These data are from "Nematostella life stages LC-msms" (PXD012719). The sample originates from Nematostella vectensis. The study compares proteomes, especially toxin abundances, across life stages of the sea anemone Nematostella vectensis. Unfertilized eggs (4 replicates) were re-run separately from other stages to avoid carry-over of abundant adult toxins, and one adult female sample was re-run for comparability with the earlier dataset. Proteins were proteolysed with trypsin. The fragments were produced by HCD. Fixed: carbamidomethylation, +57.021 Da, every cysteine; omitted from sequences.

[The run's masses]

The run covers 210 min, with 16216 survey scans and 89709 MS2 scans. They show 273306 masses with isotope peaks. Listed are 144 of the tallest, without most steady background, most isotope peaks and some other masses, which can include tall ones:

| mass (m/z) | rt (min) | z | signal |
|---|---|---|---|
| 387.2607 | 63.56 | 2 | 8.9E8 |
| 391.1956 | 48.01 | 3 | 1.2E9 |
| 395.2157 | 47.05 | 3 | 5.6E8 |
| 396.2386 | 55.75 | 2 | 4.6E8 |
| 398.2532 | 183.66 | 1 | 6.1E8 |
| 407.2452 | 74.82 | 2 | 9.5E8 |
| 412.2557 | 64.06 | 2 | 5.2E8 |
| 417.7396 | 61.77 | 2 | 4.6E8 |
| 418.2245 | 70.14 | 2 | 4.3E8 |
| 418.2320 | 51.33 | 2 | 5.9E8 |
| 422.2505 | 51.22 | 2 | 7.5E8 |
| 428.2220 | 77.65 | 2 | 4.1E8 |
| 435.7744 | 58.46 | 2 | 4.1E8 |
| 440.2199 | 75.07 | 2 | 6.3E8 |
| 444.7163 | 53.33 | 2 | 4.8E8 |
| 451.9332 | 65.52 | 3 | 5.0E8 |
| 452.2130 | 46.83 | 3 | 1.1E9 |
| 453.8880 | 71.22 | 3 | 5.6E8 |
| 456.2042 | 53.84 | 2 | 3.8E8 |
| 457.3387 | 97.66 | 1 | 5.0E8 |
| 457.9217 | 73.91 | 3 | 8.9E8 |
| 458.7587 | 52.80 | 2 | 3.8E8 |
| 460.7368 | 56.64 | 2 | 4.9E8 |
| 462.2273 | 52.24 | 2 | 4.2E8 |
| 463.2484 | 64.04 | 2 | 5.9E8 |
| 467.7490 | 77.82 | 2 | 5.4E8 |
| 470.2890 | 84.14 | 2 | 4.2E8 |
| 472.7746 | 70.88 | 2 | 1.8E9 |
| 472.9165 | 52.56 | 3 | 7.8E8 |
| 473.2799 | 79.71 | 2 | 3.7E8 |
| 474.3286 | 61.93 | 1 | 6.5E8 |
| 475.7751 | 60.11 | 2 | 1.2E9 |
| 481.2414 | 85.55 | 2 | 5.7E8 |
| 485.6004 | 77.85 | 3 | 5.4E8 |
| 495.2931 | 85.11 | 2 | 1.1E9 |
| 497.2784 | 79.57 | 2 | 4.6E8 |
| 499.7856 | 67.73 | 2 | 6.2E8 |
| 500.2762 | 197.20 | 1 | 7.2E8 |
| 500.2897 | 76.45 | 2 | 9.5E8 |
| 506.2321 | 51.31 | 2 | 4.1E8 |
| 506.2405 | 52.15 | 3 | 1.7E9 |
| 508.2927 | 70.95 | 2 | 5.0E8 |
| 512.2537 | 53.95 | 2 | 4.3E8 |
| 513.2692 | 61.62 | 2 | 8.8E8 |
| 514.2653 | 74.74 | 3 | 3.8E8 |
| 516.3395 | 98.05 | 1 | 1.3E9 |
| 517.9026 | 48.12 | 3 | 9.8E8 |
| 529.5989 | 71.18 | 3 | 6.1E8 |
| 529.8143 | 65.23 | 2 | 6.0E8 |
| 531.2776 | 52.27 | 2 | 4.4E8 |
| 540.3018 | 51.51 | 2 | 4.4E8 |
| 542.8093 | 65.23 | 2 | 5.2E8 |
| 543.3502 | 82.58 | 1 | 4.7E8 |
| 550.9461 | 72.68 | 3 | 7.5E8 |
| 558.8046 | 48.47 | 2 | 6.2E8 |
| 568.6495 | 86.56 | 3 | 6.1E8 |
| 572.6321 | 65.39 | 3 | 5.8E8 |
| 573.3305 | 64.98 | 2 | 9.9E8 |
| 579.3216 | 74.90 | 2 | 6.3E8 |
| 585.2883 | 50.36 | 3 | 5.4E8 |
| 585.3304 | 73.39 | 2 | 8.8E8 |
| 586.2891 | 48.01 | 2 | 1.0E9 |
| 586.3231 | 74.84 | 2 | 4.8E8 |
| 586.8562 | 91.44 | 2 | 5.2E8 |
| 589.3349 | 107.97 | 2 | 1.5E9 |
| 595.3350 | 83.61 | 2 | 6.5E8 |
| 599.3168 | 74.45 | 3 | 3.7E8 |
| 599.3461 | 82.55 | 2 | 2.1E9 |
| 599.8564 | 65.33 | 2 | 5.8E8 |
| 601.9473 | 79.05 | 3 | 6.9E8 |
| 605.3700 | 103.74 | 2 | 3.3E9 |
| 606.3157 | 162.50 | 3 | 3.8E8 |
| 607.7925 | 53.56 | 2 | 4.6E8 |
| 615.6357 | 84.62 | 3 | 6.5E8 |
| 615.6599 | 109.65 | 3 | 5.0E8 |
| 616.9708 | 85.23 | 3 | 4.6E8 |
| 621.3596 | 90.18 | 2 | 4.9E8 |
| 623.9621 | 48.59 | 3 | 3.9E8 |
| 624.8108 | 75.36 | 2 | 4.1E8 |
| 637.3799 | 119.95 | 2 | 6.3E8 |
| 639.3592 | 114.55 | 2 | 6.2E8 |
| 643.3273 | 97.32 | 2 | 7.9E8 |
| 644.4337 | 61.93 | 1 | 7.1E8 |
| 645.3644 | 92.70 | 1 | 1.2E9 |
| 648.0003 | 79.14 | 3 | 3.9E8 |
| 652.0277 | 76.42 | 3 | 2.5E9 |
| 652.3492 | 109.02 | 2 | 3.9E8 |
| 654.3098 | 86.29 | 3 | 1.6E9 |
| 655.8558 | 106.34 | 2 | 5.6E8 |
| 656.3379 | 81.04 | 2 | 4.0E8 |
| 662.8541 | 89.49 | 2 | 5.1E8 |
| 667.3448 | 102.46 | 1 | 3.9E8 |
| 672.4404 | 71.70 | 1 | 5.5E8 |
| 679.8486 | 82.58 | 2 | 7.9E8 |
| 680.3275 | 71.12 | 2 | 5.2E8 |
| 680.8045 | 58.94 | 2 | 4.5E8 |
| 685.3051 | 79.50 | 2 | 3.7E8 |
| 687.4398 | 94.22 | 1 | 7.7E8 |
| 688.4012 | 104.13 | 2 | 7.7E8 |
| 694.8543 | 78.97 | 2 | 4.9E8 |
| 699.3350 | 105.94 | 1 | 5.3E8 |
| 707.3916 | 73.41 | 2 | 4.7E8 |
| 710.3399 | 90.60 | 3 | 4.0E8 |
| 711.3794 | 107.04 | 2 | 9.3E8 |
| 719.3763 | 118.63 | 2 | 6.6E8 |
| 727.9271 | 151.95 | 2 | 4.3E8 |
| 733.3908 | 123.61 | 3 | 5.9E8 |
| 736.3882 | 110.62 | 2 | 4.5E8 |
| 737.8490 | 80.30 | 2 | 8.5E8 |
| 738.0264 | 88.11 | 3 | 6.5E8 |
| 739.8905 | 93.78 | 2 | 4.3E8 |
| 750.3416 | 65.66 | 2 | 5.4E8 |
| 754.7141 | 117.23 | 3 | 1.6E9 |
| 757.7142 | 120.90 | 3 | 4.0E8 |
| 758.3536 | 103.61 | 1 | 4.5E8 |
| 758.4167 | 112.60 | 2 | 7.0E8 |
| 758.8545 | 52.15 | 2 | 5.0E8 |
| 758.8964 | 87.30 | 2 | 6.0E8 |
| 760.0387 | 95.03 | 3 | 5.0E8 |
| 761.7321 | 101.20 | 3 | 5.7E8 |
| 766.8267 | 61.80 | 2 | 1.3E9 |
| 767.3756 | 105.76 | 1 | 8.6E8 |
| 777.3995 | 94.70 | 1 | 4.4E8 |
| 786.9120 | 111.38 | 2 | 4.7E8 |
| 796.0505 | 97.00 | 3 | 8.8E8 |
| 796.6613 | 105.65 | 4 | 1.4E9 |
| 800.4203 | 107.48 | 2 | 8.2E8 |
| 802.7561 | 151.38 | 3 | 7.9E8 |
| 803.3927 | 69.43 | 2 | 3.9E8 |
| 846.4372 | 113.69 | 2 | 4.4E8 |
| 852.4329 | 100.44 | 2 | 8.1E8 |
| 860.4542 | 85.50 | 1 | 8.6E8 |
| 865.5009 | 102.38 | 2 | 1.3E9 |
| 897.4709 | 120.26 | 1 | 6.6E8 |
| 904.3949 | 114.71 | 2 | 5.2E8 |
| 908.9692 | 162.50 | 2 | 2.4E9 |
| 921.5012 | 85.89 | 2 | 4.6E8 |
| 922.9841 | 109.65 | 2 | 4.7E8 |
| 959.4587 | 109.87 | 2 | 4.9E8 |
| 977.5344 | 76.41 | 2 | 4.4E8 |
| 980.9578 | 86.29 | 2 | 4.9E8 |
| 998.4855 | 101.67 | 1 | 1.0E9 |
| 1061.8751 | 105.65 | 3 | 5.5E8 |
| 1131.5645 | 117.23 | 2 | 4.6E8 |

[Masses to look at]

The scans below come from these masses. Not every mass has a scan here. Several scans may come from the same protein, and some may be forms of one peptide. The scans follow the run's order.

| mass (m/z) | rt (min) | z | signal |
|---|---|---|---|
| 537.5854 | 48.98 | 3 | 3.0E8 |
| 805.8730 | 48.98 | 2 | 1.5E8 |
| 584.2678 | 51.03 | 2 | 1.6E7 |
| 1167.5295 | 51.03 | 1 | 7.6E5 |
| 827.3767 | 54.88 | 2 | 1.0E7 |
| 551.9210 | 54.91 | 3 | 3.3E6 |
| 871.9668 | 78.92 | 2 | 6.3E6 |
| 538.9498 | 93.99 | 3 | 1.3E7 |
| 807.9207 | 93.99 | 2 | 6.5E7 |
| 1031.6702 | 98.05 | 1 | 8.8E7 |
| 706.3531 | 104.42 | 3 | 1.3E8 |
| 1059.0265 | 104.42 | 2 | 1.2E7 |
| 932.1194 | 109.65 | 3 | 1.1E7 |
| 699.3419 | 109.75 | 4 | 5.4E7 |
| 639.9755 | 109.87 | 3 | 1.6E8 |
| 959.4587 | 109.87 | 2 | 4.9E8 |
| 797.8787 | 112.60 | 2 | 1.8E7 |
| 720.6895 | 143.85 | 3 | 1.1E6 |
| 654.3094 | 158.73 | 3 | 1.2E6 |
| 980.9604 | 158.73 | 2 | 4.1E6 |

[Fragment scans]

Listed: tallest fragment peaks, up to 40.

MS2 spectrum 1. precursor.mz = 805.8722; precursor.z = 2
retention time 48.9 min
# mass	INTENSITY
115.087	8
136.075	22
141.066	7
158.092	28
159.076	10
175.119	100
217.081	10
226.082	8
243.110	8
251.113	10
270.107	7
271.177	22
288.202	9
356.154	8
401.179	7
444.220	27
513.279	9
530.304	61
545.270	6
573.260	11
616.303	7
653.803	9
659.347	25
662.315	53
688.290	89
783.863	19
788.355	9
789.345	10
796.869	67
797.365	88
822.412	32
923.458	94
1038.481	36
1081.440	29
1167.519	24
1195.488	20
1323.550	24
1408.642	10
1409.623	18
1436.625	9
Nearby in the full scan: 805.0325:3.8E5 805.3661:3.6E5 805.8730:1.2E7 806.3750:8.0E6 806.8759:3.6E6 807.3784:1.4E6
Suggested sequence: ASEREDTYENQIR
Posterior probability: 99%
From: Tropomyosin (NEMVEDRAFT_v1g237239, Q6S5G5)
Ions assigned: 175.119: y(1) | 923.458: y(7) | 688.290: b(6) | 797.365: precursor-NH3^2 | 796.869: precursor-H2O^2 | 530.304: y(4) | 662.315: y(10)^2 | 1038.481: y(8) | 822.412: y(6) | 1081.440: b(9) | 158.092: y(1)-NH3 | 444.220: b(4) | 659.347: y(5) | 1167.519: y(9) | 1323.550: b(11) | 136.075: Y immonium | 271.177: y(2)-NH3 | 1195.488: b(10) | 573.260: b(5) | 217.081: SE internal | 1408.642: a(12) | 159.076: b(2) | 789.345: b(7) | 513.279: y(4)-NH3 | 288.202: y(2) | 1436.625: b(12) | 653.803: y(10)-NH3^2 | 243.110: NQ internal | 270.107: b(3)-H2O | 401.179: RED internal | 141.066: b(2)-H2O | 545.270: a(5)

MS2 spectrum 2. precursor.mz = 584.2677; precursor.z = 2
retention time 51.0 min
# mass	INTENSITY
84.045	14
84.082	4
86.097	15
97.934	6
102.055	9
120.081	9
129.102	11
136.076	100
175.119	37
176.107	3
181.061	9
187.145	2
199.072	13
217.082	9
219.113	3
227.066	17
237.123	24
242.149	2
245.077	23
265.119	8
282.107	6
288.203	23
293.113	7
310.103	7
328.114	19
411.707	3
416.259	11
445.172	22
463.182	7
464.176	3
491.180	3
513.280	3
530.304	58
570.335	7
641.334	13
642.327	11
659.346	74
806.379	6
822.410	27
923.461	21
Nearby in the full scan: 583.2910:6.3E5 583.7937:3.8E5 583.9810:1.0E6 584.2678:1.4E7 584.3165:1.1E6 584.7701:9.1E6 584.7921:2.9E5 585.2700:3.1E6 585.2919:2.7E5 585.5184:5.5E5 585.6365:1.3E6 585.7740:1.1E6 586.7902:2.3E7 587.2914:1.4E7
Against scan 1, this peptide measures about 443.21 Da lighter. Recurring here: that scan's y(1), y(2), y(4), y(5), y(6) and y(7). Shifted by that mass: scan 1's b(6) to 245.077 (b(2) here).
Suggested sequence: EDTYENQIR
Posterior probability: 99%
From: Tropomyosin (NEMVEDRAFT_v1g237239, Q6S5G5)
Ions assigned: 136.076: Y immonium | 659.346: y(5) | 530.304: y(4) | 175.119: y(1) | 822.410: y(6) | 237.123: TY-CO internal | 245.077: b(2) | 288.203: y(2) | 923.461: y(7) | 328.114: b(3)-H2O | 227.066: b(2)-H2O | 86.097: L/I immonium | 84.045: E-H2O immonium | 641.334: y(5)-H2O | 416.259: y(3) | 642.327: y(5)-NH3 | 217.082: a(2) | 102.055: a(1) | 265.119: TY internal | 293.113: YE internal | 491.180: b(4)-H2O | 513.280: y(4)-NH3 | 411.707: y(6)^2 | 242.149: QI internal

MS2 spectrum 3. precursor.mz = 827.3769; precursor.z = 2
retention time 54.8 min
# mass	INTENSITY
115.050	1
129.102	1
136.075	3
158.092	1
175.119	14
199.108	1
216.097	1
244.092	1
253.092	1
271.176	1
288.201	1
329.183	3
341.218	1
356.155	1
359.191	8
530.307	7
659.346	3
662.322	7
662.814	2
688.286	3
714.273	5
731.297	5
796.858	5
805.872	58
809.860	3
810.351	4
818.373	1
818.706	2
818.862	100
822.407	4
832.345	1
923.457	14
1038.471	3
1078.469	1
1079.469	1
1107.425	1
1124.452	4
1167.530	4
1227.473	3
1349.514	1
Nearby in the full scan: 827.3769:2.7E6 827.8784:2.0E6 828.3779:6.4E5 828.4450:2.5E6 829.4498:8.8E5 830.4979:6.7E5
Against scan 1, the neutral mass is about 43.01 Da heavier. Shared peaks include that scan's y(2), y(4), y(5), y(6), y(7), y(8), y(9) and y(10)^2. Shifted by that mass: that scan's b(6) to 731.297, b(7) to 832.345, b(9) to 1124.452.
Suggested sequence: (carb)-ASEREDTYENQIR
Posterior probability: 90%
From: Tropomyosin (NEMVEDRAFT_v1g237239, Q6S5G5)
Ions assigned: 818.862: precursor-NH3^2 | 923.457: y(7) | 175.119: y(1) | 662.322: y(10)^2 | 530.307: y(4) | 731.297: b(6) | 714.273: b(6)-NH3 | 822.407: y(6) | 1167.530: y(9) | 1124.452: b(9) | 136.075: Y immonium | 659.346: y(5) | 1038.471: y(8) | 271.176: y(2)-NH3 | 1349.514: b(11)-NH3 | 1107.425: b(9)-NH3 | 216.097: EN-CO internal | 818.373: precursor-H2O^2 | 158.092: y(1)-NH3 | 288.201: y(2) | 832.345: b(7) | 244.092: EN internal | 115.050: b(1)

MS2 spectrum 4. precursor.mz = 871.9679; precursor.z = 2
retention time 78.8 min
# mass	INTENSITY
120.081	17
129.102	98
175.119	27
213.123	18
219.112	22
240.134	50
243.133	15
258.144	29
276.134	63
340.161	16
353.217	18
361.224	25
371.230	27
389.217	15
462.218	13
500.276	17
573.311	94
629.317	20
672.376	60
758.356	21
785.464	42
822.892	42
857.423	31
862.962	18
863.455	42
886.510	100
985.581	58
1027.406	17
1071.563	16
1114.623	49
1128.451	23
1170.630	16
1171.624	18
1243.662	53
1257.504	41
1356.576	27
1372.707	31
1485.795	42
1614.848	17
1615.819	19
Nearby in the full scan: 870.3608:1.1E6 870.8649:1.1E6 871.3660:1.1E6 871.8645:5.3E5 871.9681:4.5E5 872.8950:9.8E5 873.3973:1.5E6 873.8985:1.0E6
Suggested sequence: KELEEEVTLVGNNLR
Posterior probability: 99%
From: Tropomyosin (NEMVEDRAFT_v1g237239, Q6S5G5)
Ions assigned: 886.510: y(8) | 573.311: y(5) | 672.376: y(6) | 985.581: y(9) | 1243.662: y(11) | 240.134: b(2)-H2O | 1114.623: y(10) | 785.464: y(7) | 863.455: precursor-NH3^2 | 1485.795: y(13) | 857.423: b(7) | 1372.707: y(12) | 258.144: b(2) | 371.230: b(3) | 175.119: y(1) | 758.356: b(6) | 629.317: b(5) | 862.962: precursor-H2O^2 | 1171.624: b(10)+i | 353.217: b(3)-H2O | 500.276: b(4) | 1614.848: y(14) | 1170.630: b(10) | 1071.563: b(9) | 243.133: EL internal

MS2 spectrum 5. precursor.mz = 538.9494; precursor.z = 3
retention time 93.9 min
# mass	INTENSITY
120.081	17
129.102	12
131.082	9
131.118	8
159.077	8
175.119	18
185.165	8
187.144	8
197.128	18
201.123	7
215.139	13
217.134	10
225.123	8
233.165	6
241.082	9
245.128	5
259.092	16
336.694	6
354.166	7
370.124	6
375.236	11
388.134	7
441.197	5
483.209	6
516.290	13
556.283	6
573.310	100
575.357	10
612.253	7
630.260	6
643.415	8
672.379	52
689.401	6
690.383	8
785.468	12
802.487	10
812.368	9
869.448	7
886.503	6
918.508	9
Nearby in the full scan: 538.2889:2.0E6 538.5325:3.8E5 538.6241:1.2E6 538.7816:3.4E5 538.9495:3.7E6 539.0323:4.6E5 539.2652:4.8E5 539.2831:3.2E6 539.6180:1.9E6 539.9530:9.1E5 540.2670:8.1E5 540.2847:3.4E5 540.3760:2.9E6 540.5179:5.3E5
Against scan 4, the neutral mass is about 128.09 Da lighter. The peaks in common include scan 4's y(1), y(5), y(6), y(7) and y(8). Shifted by that mass: that scan's b(6) to 630.260 (b(5) here).
Suggested sequence: ELEEEVTLVGNNLR
Posterior probability: 98%
From: Tropomyosin (NEMVEDRAFT_v1g237239, Q6S5G5)
Ions assigned: 573.310: y(5) | 672.379: y(6) | 175.119: y(1) | 259.092: EE internal | 215.139: a(2) | 516.290: y(4) | 785.468: y(7) | 241.082: EE-H2O internal | 812.368: b(7)-H2O | 225.123: b(2)-H2O | 388.134: EEE internal | 354.166: b(3)-H2O | 201.123: VT internal | 612.253: b(5)-H2O | 886.503: y(8) | 370.124: EEE-H2O internal | 336.694: y(6)^2 | 483.209: b(4)-H2O | 630.260: b(5) | 556.283: y(5)-NH3

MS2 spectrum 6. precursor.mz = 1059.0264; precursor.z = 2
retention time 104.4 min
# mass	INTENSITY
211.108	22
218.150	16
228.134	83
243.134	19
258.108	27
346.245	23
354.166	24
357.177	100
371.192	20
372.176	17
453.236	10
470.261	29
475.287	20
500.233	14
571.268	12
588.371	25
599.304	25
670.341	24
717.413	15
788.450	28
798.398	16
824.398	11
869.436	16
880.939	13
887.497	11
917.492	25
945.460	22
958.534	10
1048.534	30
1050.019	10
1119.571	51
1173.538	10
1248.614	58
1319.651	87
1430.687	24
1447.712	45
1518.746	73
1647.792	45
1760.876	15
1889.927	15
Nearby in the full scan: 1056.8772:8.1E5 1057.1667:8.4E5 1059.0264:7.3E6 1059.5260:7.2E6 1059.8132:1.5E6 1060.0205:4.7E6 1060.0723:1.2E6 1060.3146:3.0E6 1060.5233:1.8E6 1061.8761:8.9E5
Suggested sequence: VQELEAQAEAMEAELEKAK
Posterior probability: 99%
From: Tropomyosin (NEMVEDRAFT_v1g237239, Q6S5G5)
Ions assigned: 357.177: b(3) | 1319.651: y(12) | 228.134: b(2) | 1518.746: y(14) | 1248.614: y(11) | 1119.571: y(10) | 1447.712: y(13) | 1647.792: y(15) | 1048.534: y(9) | 470.261: b(4) | 788.450: y(7) | 258.108: QE internal | 917.492: y(8) | 599.304: b(5) | 588.371: y(5) | 354.166: ELE-H2O internal | 1430.687: y(13)-NH3 | 670.341: b(6) | 346.245: y(3) | 211.108: b(2)-NH3 | 945.460: y(17)^2 | 371.192: QEL internal | 475.287: y(4) | 243.134: EL internal | 372.176: ELE internal | 218.150: y(2) | 869.436: b(8) | 798.398: b(7) | 1889.927: y(17) | 717.413: y(6) | 1760.876: y(16) | 500.233: QELE internal | 880.939: y(16)^2 | 824.398: y(15)^2 | 1050.019: precursor-H2O^2 | 453.236: b(4)-NH3

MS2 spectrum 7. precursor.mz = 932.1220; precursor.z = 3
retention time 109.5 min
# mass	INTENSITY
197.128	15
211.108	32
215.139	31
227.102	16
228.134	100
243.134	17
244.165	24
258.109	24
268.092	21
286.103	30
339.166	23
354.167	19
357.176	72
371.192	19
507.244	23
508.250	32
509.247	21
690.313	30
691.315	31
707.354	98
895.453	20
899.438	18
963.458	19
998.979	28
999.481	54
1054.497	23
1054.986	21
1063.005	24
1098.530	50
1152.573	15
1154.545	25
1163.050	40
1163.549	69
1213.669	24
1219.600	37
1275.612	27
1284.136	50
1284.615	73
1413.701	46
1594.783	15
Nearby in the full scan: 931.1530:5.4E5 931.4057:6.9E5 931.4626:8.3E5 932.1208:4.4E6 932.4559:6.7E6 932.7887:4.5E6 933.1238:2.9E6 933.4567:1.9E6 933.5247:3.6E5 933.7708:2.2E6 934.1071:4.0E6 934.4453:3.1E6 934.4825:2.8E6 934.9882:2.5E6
Against scan 6, this peptide measures about 677.31 Da heavier. The peaks in common include that scan's b(2) and b(3). Moved by the same mass, divided by the ion's charge: that scan's y(2) to 895.453 (y(7) here), y(4) to 1152.573 (y(9) here), y(8) to 1594.783 (y(13) here), y(15)^2 to 1163.050 (y(20)^2 here), y(16)^2 to 1219.600 (y(21)^2 here).
Suggested sequence: VQELEAQAEAMEAELEKAKEQYEK
Posterior probability: 90%
From: Tropomyosin (NEMVEDRAFT_v1g237239, Q6S5G5)
Ions assigned: 228.134: b(2) | 357.176: b(3) | 1163.549: y(20)^2+i | 999.481: y(17)^2+i | 1098.530: y(19)^2 | 1163.050: y(20)^2 | 1219.600: y(21)^2 | 211.108: b(2)-NH3 | 215.139: EL-CO internal | 998.979: y(17)^2 | 1275.612: y(22)-NH3^2 | 1154.545: y(20)-NH3^2 | 258.109: QE internal | 1063.005: y(18)^2 | 1054.497: y(18)-NH3^2 | 339.166: b(3)-H2O | 895.453: y(7) | 371.192: QEL internal | 963.458: y(16)^2 | 243.134: EL internal | 1152.573: y(9) | 1594.783: y(13)

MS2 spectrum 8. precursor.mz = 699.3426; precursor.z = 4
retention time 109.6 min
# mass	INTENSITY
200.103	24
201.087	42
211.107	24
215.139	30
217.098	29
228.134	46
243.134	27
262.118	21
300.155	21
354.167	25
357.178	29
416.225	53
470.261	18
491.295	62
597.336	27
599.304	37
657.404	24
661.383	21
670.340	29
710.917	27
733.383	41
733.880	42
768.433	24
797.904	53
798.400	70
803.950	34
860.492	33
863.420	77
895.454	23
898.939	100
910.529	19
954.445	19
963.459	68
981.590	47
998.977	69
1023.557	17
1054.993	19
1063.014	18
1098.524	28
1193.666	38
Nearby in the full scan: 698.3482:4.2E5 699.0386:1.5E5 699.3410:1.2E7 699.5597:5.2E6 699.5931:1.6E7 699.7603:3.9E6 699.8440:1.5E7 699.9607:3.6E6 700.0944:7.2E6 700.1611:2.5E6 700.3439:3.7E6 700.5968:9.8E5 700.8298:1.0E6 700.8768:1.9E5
Same neutral mass as scan 7, at another charge and at about the same time. Shared peaks include scan 7's b(2), b(3), y(7), y(16)^2, y(17)^2, y(18)^2 and y(19)^2.
Suggested sequence: VQELEAQAEAMEAELEKAKEQYEK
Posterior probability: 99%
From: Tropomyosin (NEMVEDRAFT_v1g237239, Q6S5G5)
Ions assigned: 898.939: y(15)^2 | 863.420: y(14)^2 | 798.400: b(7) | 998.977: y(17)^2 | 963.459: y(16)^2 | 797.904: y(13)^2 | 228.134: b(2) | 201.087: EA internal | 733.880: y(12)^2+i | 733.383: y(12)^2 | 599.304: b(5) | 215.139: EL-CO internal | 357.178: b(3) | 670.340: b(6) | 1098.524: y(19)^2 | 243.134: EL internal | 211.107: b(2)-NH3 | 200.103: AQ internal | 895.454: y(7) | 954.445: y(16)-H2O^2 | 470.261: b(4) | 1063.014: y(18)^2 | 1023.557: y(8)
Probable second peptide in the scan: FNDGDTISHDIADTTAVLADVKPDPQVLKPGSR [z=5] - 262.118: b(2) | 416.225: y(4) | 657.404: y(6) | 981.590: y(9) | 1193.666: y(11)

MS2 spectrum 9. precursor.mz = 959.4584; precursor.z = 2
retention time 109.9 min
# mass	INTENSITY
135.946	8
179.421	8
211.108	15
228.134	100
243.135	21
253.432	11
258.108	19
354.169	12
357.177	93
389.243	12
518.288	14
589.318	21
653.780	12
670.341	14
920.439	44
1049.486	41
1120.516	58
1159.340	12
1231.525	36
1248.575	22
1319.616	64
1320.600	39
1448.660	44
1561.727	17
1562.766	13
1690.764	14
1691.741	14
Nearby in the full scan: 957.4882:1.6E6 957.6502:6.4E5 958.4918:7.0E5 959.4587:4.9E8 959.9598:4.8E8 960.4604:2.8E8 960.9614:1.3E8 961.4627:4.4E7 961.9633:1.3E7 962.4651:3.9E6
Compared with scan 6, this peptide measures about 199.14 Da lighter. The peaks in common include that scan's b(2), b(3) and b(6). Shifted by that mass: that scan's y(5) to 389.243 (y(3) here), y(6) to 518.288 (y(4) here), y(7) to 589.318 (y(5) here), y(10) to 920.439 (y(8) here), y(11) to 1049.486 (y(9) here).
Suggested sequence: VQELEAQAEAMEAELEK
Posterior probability: 99%
From: Tropomyosin (NEMVEDRAFT_v1g237239, Q6S5G5)
Ions assigned: 228.134: b(2) | 357.177: b(3) | 1319.616: y(12) | 1120.516: y(10) | 1448.660: y(13) | 920.439: y(8) | 1049.486: y(9) | 1248.575: y(11) | 243.135: EL internal | 589.318: y(5) | 258.108: QE internal | 1561.727: y(14) | 211.108: b(2)-NH3 | 670.341: b(6) | 518.288: y(4) | 1690.764: y(15) | 389.243: y(3)

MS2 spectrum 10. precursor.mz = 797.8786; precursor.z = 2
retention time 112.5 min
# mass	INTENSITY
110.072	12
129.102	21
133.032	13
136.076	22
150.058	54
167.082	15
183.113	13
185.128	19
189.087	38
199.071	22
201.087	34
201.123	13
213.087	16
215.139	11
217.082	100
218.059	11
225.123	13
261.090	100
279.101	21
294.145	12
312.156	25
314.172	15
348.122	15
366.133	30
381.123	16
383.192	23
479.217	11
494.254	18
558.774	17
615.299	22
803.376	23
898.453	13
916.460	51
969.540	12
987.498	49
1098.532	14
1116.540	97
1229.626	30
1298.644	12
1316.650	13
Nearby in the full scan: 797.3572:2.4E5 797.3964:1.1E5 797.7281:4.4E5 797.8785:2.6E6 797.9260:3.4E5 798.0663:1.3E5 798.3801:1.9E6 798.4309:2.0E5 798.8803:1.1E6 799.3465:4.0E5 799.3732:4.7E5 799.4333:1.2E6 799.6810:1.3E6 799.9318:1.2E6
Suggested sequence: KEELDSTLAELSEM
Posterior probability: 99%
From: Tropomyosin (NEMVEDRAFT_v1g237239, Q6S5G5)
Ions assigned: 217.082: SE internal | 261.090: y(2)-H2O | 1116.540: b(10) | 150.058: y(1) | 916.460: b(8) | 987.498: b(9) | 189.087: ST internal | 201.087: AE internal | 366.133: y(3) | 1229.626: b(11) | 803.376: b(7) | 615.299: b(5) | 199.071: SE-H2O internal | 279.101: y(2) | 185.128: LA internal | 494.254: b(9)^2 | 558.774: b(10)^2 | 348.122: y(3)-H2O | 314.172: LAE internal | 1098.532: b(10)-H2O | 898.453: b(8)-H2O | 183.113: LS-H2O internal | 1316.650: b(12) | 201.123: LS internal | 1298.644: b(12)-H2O | 215.139: TL internal | 479.217: y(4)

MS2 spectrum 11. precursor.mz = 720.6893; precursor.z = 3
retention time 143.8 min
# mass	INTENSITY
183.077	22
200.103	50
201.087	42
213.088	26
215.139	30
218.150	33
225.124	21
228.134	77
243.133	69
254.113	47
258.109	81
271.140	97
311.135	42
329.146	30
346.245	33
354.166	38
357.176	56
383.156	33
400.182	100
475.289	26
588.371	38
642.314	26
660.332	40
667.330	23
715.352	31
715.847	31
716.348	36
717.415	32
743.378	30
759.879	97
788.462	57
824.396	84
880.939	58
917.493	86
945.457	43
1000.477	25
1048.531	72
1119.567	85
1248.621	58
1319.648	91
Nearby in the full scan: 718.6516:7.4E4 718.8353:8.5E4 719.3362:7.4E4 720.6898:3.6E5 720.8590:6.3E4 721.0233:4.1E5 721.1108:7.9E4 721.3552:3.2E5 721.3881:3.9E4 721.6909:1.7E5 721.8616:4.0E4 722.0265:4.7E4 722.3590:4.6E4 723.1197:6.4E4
Suggested sequence: (carb)-VQELEAQAEAMEAELEKAK
Posterior probability: 40%
From: Tropomyosin (NEMVEDRAFT_v1g237239, Q6S5G5), if the peptide is right
Ions assigned: 400.182: b(3) | 271.140: b(2) | 759.879: y(14)^2 | 1319.648: y(12) | 917.493: y(8) | 1119.567: y(10) | 824.396: y(15)^2 | 258.109: QE internal | 1048.531: y(9) | 243.133: EL internal | 880.939: y(16)^2 | 1248.621: y(11) | 200.103: AQ internal | 254.113: b(2)-NH3 | 945.457: y(17)^2 | 201.087: EA internal | 311.135: EAQ-H2O internal | 660.332: y(12)^2 | 588.371: y(5) | 716.348: y(13)-NH3^2+i | 346.245: y(3) | 218.150: y(2) | 383.156: b(3)-NH3 | 717.415: y(6) | 715.847: y(13)-NH3^2 | 715.352: y(13)-H2O^2 | 215.139: EL-CO internal | 329.146: EAQ internal | 642.314: b(5) | 475.289: y(4) | 1000.477: y(18)-H2O^2 | 183.077: EA-H2O internal | 225.124: EL-H2O internal

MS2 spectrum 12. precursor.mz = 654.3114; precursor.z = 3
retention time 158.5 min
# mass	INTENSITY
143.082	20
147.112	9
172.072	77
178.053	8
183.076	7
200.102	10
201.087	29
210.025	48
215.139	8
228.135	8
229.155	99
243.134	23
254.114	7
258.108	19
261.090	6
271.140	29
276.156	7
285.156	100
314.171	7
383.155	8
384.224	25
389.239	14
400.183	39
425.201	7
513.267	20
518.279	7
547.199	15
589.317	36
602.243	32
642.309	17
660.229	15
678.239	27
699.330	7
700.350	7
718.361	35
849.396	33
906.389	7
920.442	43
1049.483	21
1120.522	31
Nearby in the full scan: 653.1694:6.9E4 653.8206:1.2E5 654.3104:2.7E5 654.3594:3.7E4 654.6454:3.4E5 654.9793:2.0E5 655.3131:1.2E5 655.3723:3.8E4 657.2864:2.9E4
Against scan 9, the neutral mass is about 43.01 Da heavier. The peaks in common include scan 9's y(3), y(4), y(5), y(8), y(9) and y(10). Moved by the same mass: that scan's b(2) to 271.140, b(3) to 400.183.
Suggested sequence: (carb)-VQELEAQAEAMEAELEK
Posterior probability: 85%
From: Tropomyosin (NEMVEDRAFT_v1g237239, Q6S5G5)
Ions assigned: 920.442: y(8) | 400.183: b(3) | 589.317: y(5) | 718.361: y(6) | 849.396: y(7) | 1120.522: y(10) | 271.140: b(2) | 201.087: EA internal | 243.134: EL internal | 1049.483: y(9) | 143.082: b(1) | 513.267: b(4) | 258.108: QE internal | 642.309: b(5) | 389.239: y(3) | 200.102: AQ internal | 147.112: y(1) | 383.155: b(3)-NH3 | 215.139: EL-CO internal | 518.279: y(4) | 314.171: LEA internal | 425.201: y(7)^2 | 276.156: y(2) | 183.076: EA-H2O internal | 254.114: b(2)-NH3 | 700.350: y(6)-H2O | 261.090: ME internal

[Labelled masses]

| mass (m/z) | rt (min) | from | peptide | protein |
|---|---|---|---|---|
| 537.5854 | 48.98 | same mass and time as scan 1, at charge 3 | ASEREDTYENQIR | Tropomyosin (Q6S5G5) |
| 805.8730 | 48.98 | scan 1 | ASEREDTYENQIR | Tropomyosin (Q6S5G5) |
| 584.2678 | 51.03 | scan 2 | EDTYENQIR | Tropomyosin (Q6S5G5) |
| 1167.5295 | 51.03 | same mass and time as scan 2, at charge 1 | EDTYENQIR | Tropomyosin (Q6S5G5) |
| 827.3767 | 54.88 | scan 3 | (carb)-ASEREDTYENQIR | Tropomyosin (Q6S5G5) |
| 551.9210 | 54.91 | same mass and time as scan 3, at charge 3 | (carb)-ASEREDTYENQIR | Tropomyosin (Q6S5G5) |
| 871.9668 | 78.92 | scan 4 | KELEEEVTLVGNNLR | Tropomyosin (Q6S5G5) |
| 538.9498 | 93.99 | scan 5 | ELEEEVTLVGNNLR | Tropomyosin (Q6S5G5) |
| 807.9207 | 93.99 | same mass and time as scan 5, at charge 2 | ELEEEVTLVGNNLR | Tropomyosin (Q6S5G5) |
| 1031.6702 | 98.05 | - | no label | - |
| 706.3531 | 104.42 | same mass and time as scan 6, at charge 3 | VQELEAQAEAMEAELEKAK | Tropomyosin (Q6S5G5) |
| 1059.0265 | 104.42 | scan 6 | VQELEAQAEAMEAELEKAK | Tropomyosin (Q6S5G5) |
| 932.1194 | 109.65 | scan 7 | VQELEAQAEAMEAELEKAKEQYEK | Tropomyosin (Q6S5G5) |
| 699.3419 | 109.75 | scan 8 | VQELEAQAEAMEAELEKAKEQYEK | Tropomyosin (Q6S5G5) |
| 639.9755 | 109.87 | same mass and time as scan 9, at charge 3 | VQELEAQAEAMEAELEK | Tropomyosin (Q6S5G5) |
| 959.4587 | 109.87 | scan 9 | VQELEAQAEAMEAELEK | Tropomyosin (Q6S5G5) |
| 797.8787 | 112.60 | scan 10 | KEELDSTLAELSEM | Tropomyosin (Q6S5G5) |
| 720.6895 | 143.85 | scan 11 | (carb)-VQELEAQAEAMEAELEKAK (only a guess) | Tropomyosin (Q6S5G5), if the peptide is right |
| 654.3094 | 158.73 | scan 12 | (carb)-VQELEAQAEAMEAELEK | Tropomyosin (Q6S5G5) |
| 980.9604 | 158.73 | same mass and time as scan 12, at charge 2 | (carb)-VQELEAQAEAMEAELEK | Tropomyosin (Q6S5G5) |

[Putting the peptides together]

- Scans 1, 2, 3, 4, 5, 6, 7, 8, 9, 10 and 12: 8 peptides of Tropomyosin (NEMVEDRAFT_v1g237239, Q6S5G5). These scans cover residues 149-163, 172-184, 204-227 and 229-242 of its 242 residues. Scan 11 may belong here too.